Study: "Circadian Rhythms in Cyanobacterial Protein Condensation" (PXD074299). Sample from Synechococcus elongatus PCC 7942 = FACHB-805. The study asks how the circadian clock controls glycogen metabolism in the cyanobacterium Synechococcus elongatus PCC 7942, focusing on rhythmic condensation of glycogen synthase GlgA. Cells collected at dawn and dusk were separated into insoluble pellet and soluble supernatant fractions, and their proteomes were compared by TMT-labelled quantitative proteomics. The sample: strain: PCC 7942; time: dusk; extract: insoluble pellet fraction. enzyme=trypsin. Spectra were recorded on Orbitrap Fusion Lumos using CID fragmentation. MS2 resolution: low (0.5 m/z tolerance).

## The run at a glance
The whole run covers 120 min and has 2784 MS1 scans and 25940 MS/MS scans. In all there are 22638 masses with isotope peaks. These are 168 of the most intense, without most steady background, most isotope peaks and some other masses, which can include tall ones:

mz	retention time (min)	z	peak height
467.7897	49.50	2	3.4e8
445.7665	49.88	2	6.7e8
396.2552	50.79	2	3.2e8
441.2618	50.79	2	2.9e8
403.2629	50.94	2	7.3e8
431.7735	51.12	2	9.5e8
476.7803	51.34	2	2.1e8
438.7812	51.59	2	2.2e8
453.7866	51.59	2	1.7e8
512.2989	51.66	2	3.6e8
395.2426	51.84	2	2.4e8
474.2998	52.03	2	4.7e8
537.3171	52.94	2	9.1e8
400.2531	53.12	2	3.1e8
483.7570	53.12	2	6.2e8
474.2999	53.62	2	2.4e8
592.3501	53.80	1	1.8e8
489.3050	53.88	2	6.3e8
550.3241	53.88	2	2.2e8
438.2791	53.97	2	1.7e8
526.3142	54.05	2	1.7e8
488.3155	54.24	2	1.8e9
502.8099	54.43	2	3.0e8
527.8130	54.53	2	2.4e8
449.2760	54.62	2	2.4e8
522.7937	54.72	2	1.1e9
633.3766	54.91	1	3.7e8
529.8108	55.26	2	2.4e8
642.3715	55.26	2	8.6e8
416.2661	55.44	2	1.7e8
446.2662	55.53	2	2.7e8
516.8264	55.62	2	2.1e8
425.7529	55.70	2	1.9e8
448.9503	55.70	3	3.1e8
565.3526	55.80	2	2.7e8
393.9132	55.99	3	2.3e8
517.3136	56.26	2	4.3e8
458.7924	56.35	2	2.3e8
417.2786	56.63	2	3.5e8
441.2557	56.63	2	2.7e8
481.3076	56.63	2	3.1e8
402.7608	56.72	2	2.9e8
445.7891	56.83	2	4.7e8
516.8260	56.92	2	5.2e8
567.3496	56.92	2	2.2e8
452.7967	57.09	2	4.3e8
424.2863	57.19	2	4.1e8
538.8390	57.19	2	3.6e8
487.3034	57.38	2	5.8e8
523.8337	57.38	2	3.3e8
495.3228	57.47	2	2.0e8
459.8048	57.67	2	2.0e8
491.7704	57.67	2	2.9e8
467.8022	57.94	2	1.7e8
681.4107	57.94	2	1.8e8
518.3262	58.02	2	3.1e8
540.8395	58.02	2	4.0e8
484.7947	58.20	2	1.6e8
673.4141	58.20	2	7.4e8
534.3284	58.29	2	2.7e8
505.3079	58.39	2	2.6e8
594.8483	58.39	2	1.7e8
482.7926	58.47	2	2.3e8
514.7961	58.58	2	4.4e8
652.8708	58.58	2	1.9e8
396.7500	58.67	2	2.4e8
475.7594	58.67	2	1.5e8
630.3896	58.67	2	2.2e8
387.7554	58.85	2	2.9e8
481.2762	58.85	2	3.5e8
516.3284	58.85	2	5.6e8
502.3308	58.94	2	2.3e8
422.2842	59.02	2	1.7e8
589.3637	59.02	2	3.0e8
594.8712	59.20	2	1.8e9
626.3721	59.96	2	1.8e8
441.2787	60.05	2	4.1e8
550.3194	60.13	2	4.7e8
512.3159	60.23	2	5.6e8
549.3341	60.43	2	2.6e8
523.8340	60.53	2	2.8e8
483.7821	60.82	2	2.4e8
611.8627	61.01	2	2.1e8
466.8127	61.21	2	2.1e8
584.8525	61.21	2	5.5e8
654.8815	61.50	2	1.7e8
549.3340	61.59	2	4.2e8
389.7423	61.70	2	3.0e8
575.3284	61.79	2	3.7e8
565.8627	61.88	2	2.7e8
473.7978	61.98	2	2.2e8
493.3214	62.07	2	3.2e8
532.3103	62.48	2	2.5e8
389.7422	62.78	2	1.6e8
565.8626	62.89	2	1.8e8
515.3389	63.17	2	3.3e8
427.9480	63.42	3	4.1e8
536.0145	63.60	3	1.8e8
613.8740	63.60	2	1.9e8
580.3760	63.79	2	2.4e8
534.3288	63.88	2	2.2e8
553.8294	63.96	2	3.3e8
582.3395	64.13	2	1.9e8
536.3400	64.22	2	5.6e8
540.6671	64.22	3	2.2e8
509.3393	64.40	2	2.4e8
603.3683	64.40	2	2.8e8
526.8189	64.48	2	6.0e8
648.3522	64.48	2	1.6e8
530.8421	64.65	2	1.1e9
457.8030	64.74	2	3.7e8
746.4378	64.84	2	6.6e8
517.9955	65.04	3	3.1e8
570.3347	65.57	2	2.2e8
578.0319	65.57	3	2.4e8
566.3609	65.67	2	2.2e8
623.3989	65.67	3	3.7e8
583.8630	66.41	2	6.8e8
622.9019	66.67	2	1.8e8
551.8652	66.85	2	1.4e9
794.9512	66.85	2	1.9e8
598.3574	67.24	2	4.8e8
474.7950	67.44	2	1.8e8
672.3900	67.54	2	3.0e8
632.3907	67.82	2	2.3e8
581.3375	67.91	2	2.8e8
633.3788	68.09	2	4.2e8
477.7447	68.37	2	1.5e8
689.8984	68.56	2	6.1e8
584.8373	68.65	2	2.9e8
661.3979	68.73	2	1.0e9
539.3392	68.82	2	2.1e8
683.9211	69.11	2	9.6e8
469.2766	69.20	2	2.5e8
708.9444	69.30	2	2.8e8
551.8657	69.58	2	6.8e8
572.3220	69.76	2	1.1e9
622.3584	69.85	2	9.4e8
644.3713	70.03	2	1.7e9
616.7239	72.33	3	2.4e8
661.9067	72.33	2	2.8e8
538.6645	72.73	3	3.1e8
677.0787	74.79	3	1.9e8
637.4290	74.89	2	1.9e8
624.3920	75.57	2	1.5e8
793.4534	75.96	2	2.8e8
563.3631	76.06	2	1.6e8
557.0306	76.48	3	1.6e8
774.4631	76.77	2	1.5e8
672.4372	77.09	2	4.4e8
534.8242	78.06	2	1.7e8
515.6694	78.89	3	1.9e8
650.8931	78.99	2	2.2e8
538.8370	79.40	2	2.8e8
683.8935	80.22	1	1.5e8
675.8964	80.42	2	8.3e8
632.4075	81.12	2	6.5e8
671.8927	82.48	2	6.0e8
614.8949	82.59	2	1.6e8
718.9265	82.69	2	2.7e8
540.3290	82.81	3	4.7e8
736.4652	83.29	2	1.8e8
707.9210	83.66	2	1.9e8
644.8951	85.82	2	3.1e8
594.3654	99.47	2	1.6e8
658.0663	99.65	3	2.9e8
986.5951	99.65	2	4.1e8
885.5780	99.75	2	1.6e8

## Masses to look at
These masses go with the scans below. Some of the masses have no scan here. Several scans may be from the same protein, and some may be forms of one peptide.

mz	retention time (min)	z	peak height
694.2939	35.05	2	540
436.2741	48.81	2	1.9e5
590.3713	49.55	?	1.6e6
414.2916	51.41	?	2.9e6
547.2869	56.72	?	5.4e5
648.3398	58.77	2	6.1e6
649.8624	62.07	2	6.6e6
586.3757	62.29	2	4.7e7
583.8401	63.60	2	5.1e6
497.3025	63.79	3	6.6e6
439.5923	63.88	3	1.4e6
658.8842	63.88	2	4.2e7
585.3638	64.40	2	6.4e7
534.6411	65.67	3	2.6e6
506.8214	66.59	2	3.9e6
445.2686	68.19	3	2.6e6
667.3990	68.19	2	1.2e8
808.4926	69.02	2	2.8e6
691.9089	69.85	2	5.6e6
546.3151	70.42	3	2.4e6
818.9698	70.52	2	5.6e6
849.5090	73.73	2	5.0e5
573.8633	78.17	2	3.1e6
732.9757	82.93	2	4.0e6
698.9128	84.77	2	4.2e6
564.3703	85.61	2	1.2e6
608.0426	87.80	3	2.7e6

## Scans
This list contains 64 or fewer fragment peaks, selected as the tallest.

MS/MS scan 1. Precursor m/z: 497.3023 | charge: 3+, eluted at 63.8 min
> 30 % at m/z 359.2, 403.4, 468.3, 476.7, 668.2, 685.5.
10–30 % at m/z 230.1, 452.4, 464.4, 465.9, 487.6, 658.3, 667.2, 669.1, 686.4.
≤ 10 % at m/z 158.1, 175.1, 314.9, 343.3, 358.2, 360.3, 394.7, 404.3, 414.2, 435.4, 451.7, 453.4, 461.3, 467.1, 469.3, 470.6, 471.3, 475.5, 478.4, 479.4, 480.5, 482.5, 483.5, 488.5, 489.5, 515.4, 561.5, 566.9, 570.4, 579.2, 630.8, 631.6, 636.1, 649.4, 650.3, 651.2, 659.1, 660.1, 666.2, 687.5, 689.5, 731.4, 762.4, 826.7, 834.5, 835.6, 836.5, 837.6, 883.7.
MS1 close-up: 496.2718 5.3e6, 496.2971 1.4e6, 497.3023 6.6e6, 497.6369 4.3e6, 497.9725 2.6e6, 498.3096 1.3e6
Putative peptide: (tmt)-QLVDC(cam)LK(tmt)R
Est. probability: 95%
Source protein: Protein GrpE (grpE, Q59984)
Peak identities: y4^2 403.4, b4 685.5, b7^2 658.3, b4 13C 686.4, b2 471.3, b1 358.2, y7^2 566.9, y1 175.1, b3 570.4

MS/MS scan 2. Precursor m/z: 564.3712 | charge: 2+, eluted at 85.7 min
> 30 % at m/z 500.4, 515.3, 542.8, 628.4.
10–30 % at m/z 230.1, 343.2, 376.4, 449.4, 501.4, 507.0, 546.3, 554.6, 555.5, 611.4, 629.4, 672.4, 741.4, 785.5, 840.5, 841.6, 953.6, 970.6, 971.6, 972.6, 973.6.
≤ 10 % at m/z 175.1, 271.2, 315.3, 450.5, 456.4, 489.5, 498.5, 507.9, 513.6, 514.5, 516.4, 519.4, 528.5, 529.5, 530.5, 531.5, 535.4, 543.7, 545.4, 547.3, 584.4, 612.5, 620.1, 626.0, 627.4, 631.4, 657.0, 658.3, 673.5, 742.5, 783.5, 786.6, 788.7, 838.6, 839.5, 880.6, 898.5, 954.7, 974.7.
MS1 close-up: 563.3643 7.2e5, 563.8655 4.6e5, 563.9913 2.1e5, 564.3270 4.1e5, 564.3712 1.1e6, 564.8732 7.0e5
Putative peptide: (tmt)-LLGDLVLR
Est. probability: 99%
Source protein: Protein GrpE (grpE, Q59984)
Peak identities: y4 500.4, b4 628.4, b4 13C 629.4, b6 840.5, y4 13C 501.4, b1 343.2, b5 741.4, y7 785.5, b7 953.6, b6 13C 841.6, y6 672.4, b2 456.4, b5 13C 742.5, y7 13C 786.6, y2-NH3 271.2, y1 175.1, a1 315.3, b7 13C 954.7, y6 13C 673.5

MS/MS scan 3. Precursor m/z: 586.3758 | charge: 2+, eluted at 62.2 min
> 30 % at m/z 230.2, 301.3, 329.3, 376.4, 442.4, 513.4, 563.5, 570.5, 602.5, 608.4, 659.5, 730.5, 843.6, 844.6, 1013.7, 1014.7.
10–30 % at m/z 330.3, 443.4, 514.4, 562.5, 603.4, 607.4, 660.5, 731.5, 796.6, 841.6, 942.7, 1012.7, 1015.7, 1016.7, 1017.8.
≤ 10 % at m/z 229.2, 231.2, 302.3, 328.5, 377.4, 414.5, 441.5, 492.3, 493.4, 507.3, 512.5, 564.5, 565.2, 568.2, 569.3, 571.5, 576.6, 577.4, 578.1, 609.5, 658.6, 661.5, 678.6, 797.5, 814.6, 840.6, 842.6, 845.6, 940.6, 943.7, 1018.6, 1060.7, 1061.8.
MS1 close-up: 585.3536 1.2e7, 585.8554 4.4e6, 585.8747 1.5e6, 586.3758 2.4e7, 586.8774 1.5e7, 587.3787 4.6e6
Putative peptide: (tmt)-VLAGPEK(tmt)
Est. probability: 95%
Source protein: ATP-dependent zinc metalloprotease FtsH (ftsH, Q31RJ0)
Peak identities: y4 659.5, y6 843.6, b3 513.4, y5 730.5, b2 442.4, b1 329.3, y1 376.4, y3 602.5, b4 570.5, a1 301.3, y6 13C 844.6, y4 13C 660.5, b3 13C 514.4, b6 796.6, y5 13C 731.5, b2 13C 443.4, y3 13C 603.4, y1 13C 377.4, b4 13C 571.5, a2 414.5, b6 13C 797.5

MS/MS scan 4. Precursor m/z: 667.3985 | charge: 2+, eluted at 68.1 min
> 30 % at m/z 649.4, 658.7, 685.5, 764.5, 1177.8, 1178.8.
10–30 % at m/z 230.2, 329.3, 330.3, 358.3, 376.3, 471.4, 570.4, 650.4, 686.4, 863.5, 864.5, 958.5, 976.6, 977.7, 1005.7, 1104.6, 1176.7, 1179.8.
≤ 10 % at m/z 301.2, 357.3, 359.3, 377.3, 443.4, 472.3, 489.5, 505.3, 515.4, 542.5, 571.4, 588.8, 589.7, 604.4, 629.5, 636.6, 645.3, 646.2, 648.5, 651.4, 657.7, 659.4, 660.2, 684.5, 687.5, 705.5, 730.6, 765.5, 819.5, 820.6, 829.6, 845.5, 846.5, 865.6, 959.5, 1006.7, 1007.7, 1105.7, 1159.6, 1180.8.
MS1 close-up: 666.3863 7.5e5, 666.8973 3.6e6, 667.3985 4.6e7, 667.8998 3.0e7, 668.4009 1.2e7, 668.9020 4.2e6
Against scan 1, this peptide measures about 156.10 Da lighter. Recurring here: scan 1's b1, b3 and b4.
Putative peptide: (tmt)-QLVDC(cam)LK(tmt)
Est. probability: 99%
Source protein: Protein GrpE (grpE, Q59984)
Peak identities: y3 649.4, b4 685.5, parent-H2O^2 658.7, y4 764.5, y6 976.6, y5 863.5, b3 570.4, b4 13C 686.4, y3 13C 650.4, b2 or y2-H2O 471.4, b1 358.3, y1 376.3, b6 958.5, a1 330.3, y6 13C 977.7, y5 13C 864.5, y4 13C 765.5, b6 13C 959.5, y1 13C 377.3, b3 13C 571.4, a2 443.4, y2 489.5, a3 542.5

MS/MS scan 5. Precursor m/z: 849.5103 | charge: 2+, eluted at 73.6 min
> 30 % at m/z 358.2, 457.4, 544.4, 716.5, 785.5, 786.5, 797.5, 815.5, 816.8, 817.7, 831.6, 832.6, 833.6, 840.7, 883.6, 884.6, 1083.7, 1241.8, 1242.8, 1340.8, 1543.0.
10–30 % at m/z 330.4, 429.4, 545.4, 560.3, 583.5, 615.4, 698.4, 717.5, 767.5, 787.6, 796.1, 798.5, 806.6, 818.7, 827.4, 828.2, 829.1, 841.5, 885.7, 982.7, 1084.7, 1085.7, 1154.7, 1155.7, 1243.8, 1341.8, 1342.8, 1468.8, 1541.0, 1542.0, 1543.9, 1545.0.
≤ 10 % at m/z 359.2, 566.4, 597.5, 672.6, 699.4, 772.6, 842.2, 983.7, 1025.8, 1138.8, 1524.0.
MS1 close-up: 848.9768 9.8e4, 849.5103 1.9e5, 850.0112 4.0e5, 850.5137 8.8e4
Putative peptide: (tmt)-QVSATVPLIASGGIR
Est. probability: 99%
Source protein: Isopentenyl-diphosphate delta-isomerase (fni, Q5N019)
Peak identities: y9 883.6, parent-H2O^2 840.7, y13 1241.8, b1 358.2, y9 13C 884.6, b6 815.5, y14 1340.8, b2 457.4, b5 716.5, b6-H2O 797.5, y13 13C 1242.8, y8 786.5, y11 1083.7, b3 544.4, y14 13C 1341.8, y12 1154.7, b4 615.4, y11 13C 1084.7, y10 982.7, y12 13C 1155.7, b5 13C 717.5, b5-H2O 698.4, y6 560.3, a1 330.4, a2 429.4, b3 13C 545.4, b4-H2O 597.5, y10 13C 983.7, b1 13C 359.2, b8 1025.8, b14 1524.0, b9 1138.8

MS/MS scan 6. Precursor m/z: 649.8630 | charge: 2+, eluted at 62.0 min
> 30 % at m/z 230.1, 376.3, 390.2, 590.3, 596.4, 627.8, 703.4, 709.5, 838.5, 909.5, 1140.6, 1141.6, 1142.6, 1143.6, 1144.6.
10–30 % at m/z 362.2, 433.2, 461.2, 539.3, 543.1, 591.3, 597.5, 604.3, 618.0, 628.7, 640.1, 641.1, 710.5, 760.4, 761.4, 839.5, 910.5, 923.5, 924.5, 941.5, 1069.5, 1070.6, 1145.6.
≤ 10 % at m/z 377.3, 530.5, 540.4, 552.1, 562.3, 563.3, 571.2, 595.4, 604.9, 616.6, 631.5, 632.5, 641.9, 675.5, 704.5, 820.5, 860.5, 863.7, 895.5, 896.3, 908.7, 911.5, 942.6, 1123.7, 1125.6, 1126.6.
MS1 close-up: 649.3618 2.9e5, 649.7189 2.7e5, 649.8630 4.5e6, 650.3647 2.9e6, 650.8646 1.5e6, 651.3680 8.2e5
Putative peptide: (tmt)-C(cam)AELGYK(tmt)
Est. probability: 99%
Source protein: arsenite-transporting ATPase (Synpcc7942_1259, Q31NT0)
Peak identities: b3 590.3, y3 596.4, y4 709.5, b4 703.4, y6 909.5, y1 376.3, y5 838.5, b1 390.2, parent-H2O^2 641.1, b5 760.4, y2 539.3, a1 362.2, b2 461.2, b3 13C 591.3, y3 13C 597.5, b6 923.5, y4 13C 710.5, y6 13C 910.5, a2 433.2, y5 13C 839.5, b5 13C 761.4, b6 13C 924.5, a6 895.5, a3 562.3, y5-H2O 820.5, b4 13C 704.5, y2 13C 540.4, y1 13C 377.3

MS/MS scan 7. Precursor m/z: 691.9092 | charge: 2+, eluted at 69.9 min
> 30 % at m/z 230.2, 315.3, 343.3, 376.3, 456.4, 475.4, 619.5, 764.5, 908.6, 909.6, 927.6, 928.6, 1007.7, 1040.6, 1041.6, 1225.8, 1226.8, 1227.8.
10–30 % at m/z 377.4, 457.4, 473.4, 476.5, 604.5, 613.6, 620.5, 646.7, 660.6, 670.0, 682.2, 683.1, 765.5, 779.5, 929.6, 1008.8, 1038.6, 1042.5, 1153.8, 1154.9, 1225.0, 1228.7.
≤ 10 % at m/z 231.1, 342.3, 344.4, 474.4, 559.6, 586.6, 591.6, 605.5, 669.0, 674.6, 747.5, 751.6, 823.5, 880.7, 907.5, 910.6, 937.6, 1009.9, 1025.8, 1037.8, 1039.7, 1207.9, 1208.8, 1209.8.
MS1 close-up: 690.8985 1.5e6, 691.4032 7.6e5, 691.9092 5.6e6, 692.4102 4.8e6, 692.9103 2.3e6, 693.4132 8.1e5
Putative peptide: (tmt)-ILYC(cam)EVK(tmt)
Est. probability: 99%
Source protein: SynR (synR, Q31KD0)
Peak identities: y6 1040.6, y5 927.6, y4 764.5, b1 343.3, y2 475.4, b2 456.4, y1 376.3, b3 619.5, b5 908.6, y6 13C 1041.6, y5 13C 928.6, a1 315.3, b6 1007.7, y3 604.5, y4 13C 765.5, b6 13C 1008.8, b4 779.5, b3 13C 620.5, y2 13C 476.5, y1 13C 377.4, a3 591.6, y3 13C 605.5, a4 751.6, y3-H2O 586.6, y4-NH3 747.5

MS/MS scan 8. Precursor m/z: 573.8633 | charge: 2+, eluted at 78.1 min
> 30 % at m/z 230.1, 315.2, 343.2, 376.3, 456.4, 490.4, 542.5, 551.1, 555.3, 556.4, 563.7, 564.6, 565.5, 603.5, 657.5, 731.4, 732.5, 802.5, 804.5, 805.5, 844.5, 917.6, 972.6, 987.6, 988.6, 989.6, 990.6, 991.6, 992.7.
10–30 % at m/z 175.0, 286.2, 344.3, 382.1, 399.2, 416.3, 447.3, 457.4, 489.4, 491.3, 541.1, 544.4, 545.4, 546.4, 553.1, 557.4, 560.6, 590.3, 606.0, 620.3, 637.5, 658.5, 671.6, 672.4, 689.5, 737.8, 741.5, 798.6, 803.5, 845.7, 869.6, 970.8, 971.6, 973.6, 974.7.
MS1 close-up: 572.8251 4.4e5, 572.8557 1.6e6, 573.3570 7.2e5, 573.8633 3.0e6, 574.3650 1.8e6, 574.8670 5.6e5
Putative peptide: (tmt)-LFIQLQR
Est. probability: 99%
Source protein: Transport permease protein (Synpcc7942_2149, Q31L90)
Peak identities: y6 804.5, b4 731.4, b1 343.2, b6 972.6, b2 490.4, b5 844.5, b3 603.5, a1 315.2, y5 657.5, y6 13C 805.5, parent-H2O^2 564.6, b4 13C 732.5, b6 13C 973.6, b5 13C 845.7, y4 544.4, y1 175.0, y3-NH3 399.2, b2 13C 491.3, y2-NH3 286.2, y5 13C 658.5, y3 416.3

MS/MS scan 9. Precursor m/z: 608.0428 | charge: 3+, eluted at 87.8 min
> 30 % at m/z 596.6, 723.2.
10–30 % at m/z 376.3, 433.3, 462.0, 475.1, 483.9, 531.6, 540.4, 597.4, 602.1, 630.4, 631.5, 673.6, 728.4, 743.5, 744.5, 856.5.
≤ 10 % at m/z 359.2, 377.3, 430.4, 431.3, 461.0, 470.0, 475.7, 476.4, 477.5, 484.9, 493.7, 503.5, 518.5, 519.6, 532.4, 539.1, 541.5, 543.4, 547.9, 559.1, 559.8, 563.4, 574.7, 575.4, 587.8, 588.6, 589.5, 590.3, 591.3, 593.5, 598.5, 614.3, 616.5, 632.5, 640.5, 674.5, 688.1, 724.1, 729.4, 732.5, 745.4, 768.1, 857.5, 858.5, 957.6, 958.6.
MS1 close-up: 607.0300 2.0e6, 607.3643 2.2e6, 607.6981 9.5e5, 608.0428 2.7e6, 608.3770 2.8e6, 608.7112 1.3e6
Putative peptide: (tmt)-LGTINHTLLSIAALR
Est. probability: 99%
Source protein: ATP-dependent dethiobiotin synthetase BioD (bioD, Q31SA7)
Peak identities: b9^2 or y11-NH3^2 596.6, b7^2 483.9, parent-H2O^3 602.1, y8 856.5, y7 743.5, y6 630.4, b8-H2O^2 531.6, b8^2 540.4, b6^2 433.3, b5 728.4, y7 13C 744.5, y8 13C 857.5, y4 430.4, y5 543.4, y9 957.6, y10^2 547.9, b5 13C 729.4, b10^2 640.5, y9 13C 958.6, y3 359.2, y4 13C 431.3

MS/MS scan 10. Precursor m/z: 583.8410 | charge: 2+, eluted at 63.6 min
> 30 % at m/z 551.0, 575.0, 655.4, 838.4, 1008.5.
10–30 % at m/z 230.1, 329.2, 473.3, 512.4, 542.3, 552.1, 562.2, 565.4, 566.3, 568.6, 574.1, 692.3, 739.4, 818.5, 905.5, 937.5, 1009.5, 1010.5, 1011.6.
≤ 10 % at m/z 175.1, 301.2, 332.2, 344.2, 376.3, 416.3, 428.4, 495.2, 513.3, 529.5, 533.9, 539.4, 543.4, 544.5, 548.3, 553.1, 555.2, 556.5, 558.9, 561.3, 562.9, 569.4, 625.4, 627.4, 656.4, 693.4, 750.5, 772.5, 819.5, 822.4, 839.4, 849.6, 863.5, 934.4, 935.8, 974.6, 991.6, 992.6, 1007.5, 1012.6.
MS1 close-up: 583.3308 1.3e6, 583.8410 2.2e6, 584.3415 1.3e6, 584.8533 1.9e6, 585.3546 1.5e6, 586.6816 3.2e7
Putative peptide: (tmt)-VVNIYSSR
Est. probability: 99%
Source protein: Iron transport system substrate-binding protein (Synpcc7942_1409, Q31ND0)
Peak identities: parent-H2O^2 575.0, y7 838.4, b4 655.4, b5 818.5, b3 542.3, b1 329.2, y6 739.4, b6 905.5, y4 512.4, b2 428.4, a1 301.2, y7 13C 839.4, b7 992.6, y5 625.4, y3-NH3 332.2, b3 13C 543.4, a4 627.4, b4 13C 656.4, y4-NH3 495.2, b7-H2O 974.6, b5 13C 819.5, y1 175.1

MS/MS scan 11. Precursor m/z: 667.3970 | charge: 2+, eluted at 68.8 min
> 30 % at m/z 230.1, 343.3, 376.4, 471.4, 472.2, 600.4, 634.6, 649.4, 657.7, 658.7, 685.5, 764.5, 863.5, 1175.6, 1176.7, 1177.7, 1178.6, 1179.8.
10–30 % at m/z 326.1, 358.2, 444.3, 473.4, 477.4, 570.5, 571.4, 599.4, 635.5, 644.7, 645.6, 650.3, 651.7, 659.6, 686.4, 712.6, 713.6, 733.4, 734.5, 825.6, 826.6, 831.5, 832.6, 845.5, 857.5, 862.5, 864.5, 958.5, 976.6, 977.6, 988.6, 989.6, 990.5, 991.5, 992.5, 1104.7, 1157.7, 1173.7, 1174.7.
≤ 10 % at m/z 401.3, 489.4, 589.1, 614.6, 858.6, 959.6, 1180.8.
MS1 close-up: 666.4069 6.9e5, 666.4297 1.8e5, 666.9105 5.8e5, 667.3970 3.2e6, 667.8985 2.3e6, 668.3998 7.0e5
The same precursor as scan 4. Shared peaks include scan 4's b4, b6, y1, y2, y3, y4, y5 and y6.
Putative peptide: (tmt)-QLVDC(cam)LK(tmt)
Est. probability: 99%
Source protein: Protein GrpE (grpE, Q59984)
Peak identities: y3 649.4, b4 685.5, parent-H2O^2 658.7, y1 376.4, y4 764.5, y5 863.5, b2 471.4, b3 570.5, y6 976.6, b1 358.2, y3 13C 650.3, b6 958.5, b4 13C 686.4, b3 13C 571.4, y6 13C 977.6, b5 845.5, y5 13C 864.5, y2 489.4

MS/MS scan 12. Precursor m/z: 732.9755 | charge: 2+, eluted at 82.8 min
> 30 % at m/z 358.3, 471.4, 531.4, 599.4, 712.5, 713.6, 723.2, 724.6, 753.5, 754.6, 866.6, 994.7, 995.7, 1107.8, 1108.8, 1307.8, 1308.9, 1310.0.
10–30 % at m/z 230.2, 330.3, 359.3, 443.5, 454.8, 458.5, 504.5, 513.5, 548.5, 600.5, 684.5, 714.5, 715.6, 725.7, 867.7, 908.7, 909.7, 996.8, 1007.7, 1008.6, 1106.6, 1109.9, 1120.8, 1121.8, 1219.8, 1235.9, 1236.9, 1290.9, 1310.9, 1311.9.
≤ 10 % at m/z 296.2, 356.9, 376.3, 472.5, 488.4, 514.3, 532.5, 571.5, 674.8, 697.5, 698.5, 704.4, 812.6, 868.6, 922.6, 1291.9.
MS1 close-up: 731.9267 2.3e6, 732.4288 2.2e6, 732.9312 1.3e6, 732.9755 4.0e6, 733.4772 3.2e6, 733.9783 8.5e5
Putative peptide: (tmt)-QLQLPVVLVAR
Est. probability: 99%
Source protein: ATP-dependent dethiobiotin synthetase BioD (bioD, Q31SA7)
Peak identities: b4 712.5, y10 1107.8, y7 753.5, b3 599.4, b1 358.3, y9 994.7, y10 13C 1108.8, y8 866.6, b2 471.4, y9 13C 995.7, b4 13C 713.6, y7 13C 754.6, b6 908.7, y8 13C 867.7, b7 1007.7, a1 330.3, b3 13C 600.5, b7 13C 1008.6, b8 1120.8, b10 1290.9, a4 684.5, b9 1219.8, b6 13C 909.7, b1 13C 359.3, b8 13C 1121.8, a2 443.5, y4 458.5, b2 13C 472.5, a3 571.5, b10 13C 1291.9

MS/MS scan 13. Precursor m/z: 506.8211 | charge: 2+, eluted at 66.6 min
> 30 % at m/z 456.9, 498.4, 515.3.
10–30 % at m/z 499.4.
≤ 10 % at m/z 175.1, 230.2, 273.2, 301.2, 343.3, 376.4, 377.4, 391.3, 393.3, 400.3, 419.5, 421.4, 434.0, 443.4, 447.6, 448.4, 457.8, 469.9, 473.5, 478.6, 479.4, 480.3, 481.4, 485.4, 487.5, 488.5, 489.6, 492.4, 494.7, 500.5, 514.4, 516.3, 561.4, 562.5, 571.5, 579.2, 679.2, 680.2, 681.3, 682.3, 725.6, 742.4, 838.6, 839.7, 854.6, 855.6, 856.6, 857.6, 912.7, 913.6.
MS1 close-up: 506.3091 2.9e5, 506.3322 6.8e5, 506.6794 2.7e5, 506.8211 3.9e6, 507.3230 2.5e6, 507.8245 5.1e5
Putative peptide: (tmt)-AVDPLLR
Est. probability: 95%
Source protein: Isopentenyl-diphosphate delta-isomerase (fni, Q5N019)
Peak identities: y4 498.4, b3 515.3, y4 13C 499.4, b3 13C 516.3, b6 838.6, b2 400.3, y1 175.1, b1 301.2, b6 13C 839.7

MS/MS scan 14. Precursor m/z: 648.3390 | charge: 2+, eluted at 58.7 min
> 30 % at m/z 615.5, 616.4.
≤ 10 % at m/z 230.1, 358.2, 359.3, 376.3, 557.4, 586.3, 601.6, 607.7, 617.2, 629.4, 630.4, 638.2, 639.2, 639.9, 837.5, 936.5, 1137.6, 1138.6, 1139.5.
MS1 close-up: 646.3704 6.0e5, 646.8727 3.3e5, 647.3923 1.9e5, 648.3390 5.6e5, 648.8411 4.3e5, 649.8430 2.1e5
Putative peptide: (tmt)-QQGNM(ox)FLGR
Est. probability: 90%
Source protein: ATP-dependent zinc metalloprotease FtsH (ftsH, Q31RJ0)
Peak identities: a4 629.4, b1 358.2

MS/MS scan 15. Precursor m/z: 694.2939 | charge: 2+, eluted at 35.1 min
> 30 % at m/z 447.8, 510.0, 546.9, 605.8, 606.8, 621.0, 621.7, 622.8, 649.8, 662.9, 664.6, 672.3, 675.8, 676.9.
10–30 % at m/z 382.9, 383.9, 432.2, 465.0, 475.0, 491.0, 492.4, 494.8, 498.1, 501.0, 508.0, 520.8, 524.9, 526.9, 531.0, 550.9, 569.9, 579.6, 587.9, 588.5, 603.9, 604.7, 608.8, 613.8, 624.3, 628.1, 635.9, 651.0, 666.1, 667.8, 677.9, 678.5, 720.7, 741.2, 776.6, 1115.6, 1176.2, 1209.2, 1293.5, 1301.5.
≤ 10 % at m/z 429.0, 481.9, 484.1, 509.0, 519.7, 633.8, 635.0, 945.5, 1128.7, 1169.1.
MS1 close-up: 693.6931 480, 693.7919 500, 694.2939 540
Putative peptide: unknown

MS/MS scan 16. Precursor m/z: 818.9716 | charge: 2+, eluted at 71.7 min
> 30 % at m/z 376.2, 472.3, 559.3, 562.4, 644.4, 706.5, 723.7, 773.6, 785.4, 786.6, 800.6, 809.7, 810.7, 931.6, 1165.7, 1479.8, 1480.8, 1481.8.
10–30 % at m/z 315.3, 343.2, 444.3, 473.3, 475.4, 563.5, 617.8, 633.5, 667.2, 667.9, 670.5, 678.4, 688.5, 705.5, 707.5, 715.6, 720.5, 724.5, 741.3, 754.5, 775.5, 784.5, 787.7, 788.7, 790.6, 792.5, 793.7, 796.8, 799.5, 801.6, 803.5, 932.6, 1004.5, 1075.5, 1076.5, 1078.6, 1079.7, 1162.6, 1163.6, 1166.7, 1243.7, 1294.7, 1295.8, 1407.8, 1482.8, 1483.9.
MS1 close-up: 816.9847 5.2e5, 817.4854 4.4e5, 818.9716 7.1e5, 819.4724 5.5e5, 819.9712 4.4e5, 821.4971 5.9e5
Putative peptide: (tmt)-LESFNPSASVK(tmt)
Est. probability: 99%
Source protein: Cysteine synthase (Synpcc7942_1466, Q31N73)
Peak identities: parent-H2O^2 809.7, b2 472.3, y1 376.2, b4 706.5, y3 562.4, y7 931.6, y9 1165.7, b3 559.3, b1 343.2, y10 1294.7, y6-H2O 799.5, y4 633.5, a5 792.5, a4 678.4, y2 475.4, y9 13C 1166.7, b9 1162.6, a2 444.3, b7 1004.5, b10-H2O 1243.7, y7 13C 932.6, b5-NH3 803.5, y8 1078.6, y5 720.5, b2 13C 473.3, a1 315.3, y8 13C 1079.7, y10 13C 1295.8, b4 13C 707.5, b8 1075.5, b9 13C 1163.6

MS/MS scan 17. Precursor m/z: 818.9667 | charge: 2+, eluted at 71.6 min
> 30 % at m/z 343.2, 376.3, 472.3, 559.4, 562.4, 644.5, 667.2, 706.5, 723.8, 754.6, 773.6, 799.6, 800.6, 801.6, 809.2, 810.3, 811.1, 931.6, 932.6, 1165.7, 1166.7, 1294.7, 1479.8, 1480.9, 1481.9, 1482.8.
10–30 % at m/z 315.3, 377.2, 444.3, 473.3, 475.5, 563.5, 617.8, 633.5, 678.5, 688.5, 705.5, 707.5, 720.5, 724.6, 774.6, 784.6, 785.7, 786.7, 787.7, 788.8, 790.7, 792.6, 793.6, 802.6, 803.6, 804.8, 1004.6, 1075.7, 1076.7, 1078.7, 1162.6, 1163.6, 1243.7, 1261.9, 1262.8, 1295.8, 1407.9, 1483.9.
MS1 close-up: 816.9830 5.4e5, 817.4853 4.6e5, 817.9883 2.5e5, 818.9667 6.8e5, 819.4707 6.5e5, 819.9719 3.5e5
Same precursor as scan 16 and at about the same time. The peaks in common include scan 16's y2, y3, y4, y5, y7, y8, y9 and y10.
Putative peptide: (tmt)-LESFNPSASVK(tmt)
Est. probability: 99%
Source protein: Cysteine synthase (Synpcc7942_1466, Q31N73)
Peak identities: parent-H2O^2 810.3, b4 706.5, y1 376.3, b2 472.3, y3 562.4, y7 931.6, b1 343.2, b3 559.4, y9 1165.7, y10 1294.7, y7 13C 932.6, y9 13C 1166.7, y2 475.5, a4 678.5, y4 633.5, y8 1078.7, b9 1162.6, b8 1075.7, y5 720.5, b4 13C 707.5, b4-H2O 688.5, y10 13C 1295.8, b7 1004.6, b10-H2O 1243.7, y3 13C 563.5, a2 444.3, a1 315.3, y1 13C 377.2, b2 13C 473.3, b8 13C 1076.7, b9 13C 1163.6

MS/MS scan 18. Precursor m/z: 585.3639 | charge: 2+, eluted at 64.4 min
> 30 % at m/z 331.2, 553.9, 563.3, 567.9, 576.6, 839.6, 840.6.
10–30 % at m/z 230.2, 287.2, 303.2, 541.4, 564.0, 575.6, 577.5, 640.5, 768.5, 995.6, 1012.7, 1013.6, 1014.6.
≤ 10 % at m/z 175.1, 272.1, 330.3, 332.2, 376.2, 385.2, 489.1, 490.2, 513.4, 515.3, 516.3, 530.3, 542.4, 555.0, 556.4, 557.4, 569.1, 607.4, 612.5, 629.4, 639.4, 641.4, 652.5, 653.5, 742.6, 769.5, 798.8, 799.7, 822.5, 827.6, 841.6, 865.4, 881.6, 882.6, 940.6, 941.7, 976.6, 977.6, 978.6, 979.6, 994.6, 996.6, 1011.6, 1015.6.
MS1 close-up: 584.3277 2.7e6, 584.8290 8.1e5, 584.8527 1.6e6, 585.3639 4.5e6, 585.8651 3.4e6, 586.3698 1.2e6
Putative peptide: (tmt)-TPLVQLNR
Est. probability: 99%
Source protein: Cysteine synthase (Synpcc7942_1466, Q31N73)
Peak identities: y7 839.6, parent-H2O^2 576.6, y7 13C 840.6, b1 331.2, b7 995.6, b5 768.5, a1 303.2, b4 640.5, b3 541.4, b6 881.6, b7 13C 996.6, b5 13C 769.5, y4 530.3, b4 13C 641.4, b7-H2O 977.6, y7-NH3 822.5, y5 629.4, b6 13C 882.6, y2-NH3 272.1, y1 175.1, b3 13C 542.4, y6 742.6, y3-NH3 385.2

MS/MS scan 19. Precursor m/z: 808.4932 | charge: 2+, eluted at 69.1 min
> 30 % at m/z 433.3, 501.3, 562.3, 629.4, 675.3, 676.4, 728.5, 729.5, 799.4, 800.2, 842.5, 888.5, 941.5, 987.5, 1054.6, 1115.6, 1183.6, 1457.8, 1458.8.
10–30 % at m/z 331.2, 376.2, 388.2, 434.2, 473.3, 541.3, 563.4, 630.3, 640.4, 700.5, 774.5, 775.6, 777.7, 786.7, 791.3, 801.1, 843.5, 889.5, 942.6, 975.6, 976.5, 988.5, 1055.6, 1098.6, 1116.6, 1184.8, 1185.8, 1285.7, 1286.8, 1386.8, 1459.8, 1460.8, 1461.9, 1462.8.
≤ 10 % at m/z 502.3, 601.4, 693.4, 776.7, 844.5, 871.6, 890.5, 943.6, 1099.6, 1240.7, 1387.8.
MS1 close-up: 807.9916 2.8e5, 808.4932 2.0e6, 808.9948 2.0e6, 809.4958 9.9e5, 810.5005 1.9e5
Putative peptide: (tmt)-TGIQVNVIEGK(tmt)
Est. probability: 99%
Source protein: Iron transport system substrate-binding protein (Synpcc7942_1409, Q31ND0)
Peak identities: y2 433.3, b4 629.4, y4 675.3, y6 888.5, b9 1183.6, b7 941.5, y3 562.3, b5 728.5, y7 987.5, b3 501.3, b8 1054.6, parent-H2O^2 799.4, y8 1115.6, b6 842.5, y4 13C 676.4, b5 13C 729.5, b2 388.2, a3 473.3, b9 13C 1184.8, y6 13C 889.5, y10 1285.7, b7 13C 942.6, y5 774.5, y8 13C 1116.6, y7 13C 988.5, b4 13C 630.3, b8 13C 1055.6, y2 13C 434.2, y10 13C 1286.8, b6 13C 843.5, y1 376.2, y8-NH3 1098.6, b1 331.2, a5 700.5, y3 13C 563.4, b3 13C 502.3, a4 601.4, y8-NH3 13C 1099.6, b10 1240.7

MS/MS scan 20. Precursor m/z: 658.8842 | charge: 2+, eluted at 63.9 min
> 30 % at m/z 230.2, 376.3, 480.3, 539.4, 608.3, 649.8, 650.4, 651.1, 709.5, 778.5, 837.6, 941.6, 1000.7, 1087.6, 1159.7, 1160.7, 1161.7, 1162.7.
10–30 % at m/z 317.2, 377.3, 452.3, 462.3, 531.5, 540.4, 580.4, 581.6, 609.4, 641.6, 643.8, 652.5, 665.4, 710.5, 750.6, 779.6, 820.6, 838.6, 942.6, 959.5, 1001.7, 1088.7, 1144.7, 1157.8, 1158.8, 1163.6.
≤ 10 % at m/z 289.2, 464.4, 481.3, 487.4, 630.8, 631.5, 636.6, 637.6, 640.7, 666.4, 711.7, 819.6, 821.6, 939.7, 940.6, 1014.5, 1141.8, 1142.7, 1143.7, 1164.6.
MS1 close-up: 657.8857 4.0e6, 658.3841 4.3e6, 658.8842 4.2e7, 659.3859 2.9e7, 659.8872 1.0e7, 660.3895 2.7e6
Putative peptide: (tmt)-SYQGLYK(tmt)
Est. probability: 99%
Source protein: Protein GrpE (grpE, Q59984)
Peak identities: y4 709.5, y2 539.4, parent-H2O^2 649.8, b3 608.3, y1 376.3, y6 1000.7, b5 778.5, b6 941.6, y5 837.6, b2 480.3, y4 13C 710.5, b1 317.2, b4 665.4, y2 13C 540.4, a3 580.4, a2 452.3, y6 13C 1001.7, b3 13C 609.4, y1 13C 377.3, y3 652.5, y5 13C 838.6, b5 13C 779.6, b6 13C 942.6, b2-H2O 462.3, a1 289.2, b2 13C 481.3, b4 13C 666.4

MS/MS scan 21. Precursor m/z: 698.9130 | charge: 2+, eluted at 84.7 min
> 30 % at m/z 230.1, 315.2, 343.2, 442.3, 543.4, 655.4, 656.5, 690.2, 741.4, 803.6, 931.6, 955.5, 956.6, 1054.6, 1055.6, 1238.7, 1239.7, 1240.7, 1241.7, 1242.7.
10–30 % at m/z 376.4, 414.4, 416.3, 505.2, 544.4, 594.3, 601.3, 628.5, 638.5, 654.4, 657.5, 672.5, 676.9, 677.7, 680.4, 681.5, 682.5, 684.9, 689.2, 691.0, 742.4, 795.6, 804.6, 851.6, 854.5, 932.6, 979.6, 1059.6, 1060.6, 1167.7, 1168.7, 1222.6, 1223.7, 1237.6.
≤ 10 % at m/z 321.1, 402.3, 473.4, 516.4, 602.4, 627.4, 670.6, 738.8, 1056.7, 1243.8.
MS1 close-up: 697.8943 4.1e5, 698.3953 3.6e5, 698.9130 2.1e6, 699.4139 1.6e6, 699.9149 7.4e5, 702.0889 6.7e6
Putative peptide: (tmt)-LVTLFQQYR
Est. probability: 99%
Source protein: Cyanobacterial aminoacyl-tRNA synthetase CAAD domain-containing protein (Synpcc7942_1832, Q31M57)
Peak identities: y7 955.5, y8 1054.6, b1 343.2, y8 13C 1055.6, b2 442.3, y7 13C 956.6, parent-H2O^2 690.2, b5 803.6, b3 543.4, y5 741.4, b6 931.6, a1 315.2, b7 1059.6, a4 628.5, y6 854.5, b5 13C 804.6, b4-H2O 638.5, b8 1222.6, b3 13C 544.4, y5 13C 742.4, y4 594.3, b8 13C 1223.7, b7 13C 1060.6, b6 13C 932.6, a2 414.4, y2-NH3 321.1

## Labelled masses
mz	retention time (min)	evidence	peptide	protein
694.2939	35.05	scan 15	no label	-
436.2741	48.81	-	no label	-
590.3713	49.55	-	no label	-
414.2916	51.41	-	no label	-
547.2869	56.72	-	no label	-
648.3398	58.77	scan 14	(tmt)-QQGNM(ox)FLGR	ftsH
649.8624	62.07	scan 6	(tmt)-C(cam)AELGYK(tmt)	arsenite-transporting ATPase (Q31NT0)
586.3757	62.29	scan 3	(tmt)-VLAGPEK(tmt)	ftsH
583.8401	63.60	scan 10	(tmt)-VVNIYSSR	Iron transport system substrate-binding protein (Q31ND0)
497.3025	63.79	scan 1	(tmt)-QLVDC(cam)LK(tmt)R	grpE
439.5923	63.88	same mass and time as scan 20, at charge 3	(tmt)-SYQGLYK(tmt)	grpE
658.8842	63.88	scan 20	(tmt)-SYQGLYK(tmt)	grpE
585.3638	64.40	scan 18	(tmt)-TPLVQLNR	Cysteine synthase (Q31N73)
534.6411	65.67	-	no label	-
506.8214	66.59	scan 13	(tmt)-AVDPLLR	fni
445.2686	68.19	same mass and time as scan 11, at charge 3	(tmt)-QLVDC(cam)LK(tmt)	grpE
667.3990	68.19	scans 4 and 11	(tmt)-QLVDC(cam)LK(tmt)	grpE
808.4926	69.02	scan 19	(tmt)-TGIQVNVIEGK(tmt)	Iron transport system substrate-binding protein (Q31ND0)
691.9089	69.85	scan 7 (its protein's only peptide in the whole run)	(tmt)-ILYC(cam)EVK(tmt)	synR (rests on one peptide)
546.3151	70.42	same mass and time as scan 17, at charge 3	(tmt)-LESFNPSASVK(tmt)	Cysteine synthase (Q31N73)
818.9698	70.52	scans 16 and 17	(tmt)-LESFNPSASVK(tmt)	Cysteine synthase (Q31N73)
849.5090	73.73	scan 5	(tmt)-QVSATVPLIASGGIR	fni
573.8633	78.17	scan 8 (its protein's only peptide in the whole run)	(tmt)-LFIQLQR	Transport permease protein (Q31L90) (rests on one peptide)
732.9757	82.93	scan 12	(tmt)-QLQLPVVLVAR	bioD
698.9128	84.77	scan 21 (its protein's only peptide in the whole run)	(tmt)-LVTLFQQYR	Cyanobacterial aminoacyl-tRNA synthetase CAAD domain-containing protein (Q31M57) (rests on one peptide)
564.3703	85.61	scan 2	(tmt)-LLGDLVLR	grpE
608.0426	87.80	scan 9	(tmt)-LGTINHTLLSIAALR	bioD

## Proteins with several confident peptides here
- Scans 1, 2, 4, 11 and 20: 4 peptides of Protein GrpE (grpE, Q59984). These scans cover residues 124-138 and 181-188 of its 207 residues.
- Scans 3 and 14: 2 peptides of ATP-dependent zinc metalloprotease FtsH (ftsH, Q31RJ0). These scans cover residues 398-404 and 530-538 of its 613 residues.
- Scans 5 and 13: 2 peptides of Isopentenyl-diphosphate delta-isomerase (fni, Q5N019). These scans cover residues 238-244 and 266-280 of its 348 residues.
- Scans 9 and 12: 2 peptides of ATP-dependent dethiobiotin synthetase BioD (bioD, Q31SA7). These scans cover residues 127-137 and 140-154 of its 210 residues.
- Scans 10 and 19: 2 peptides of Iron transport system substrate-binding protein (Synpcc7942_1409, Q31ND0). These scans cover residues 30-37 and 53-63 of its 340 residues.
- Scans 16, 17 and 18: 2 peptides of Cysteine synthase (Synpcc7942_1466, Q31N73). These scans cover residues 28-35 and 50-60 of its 334 residues.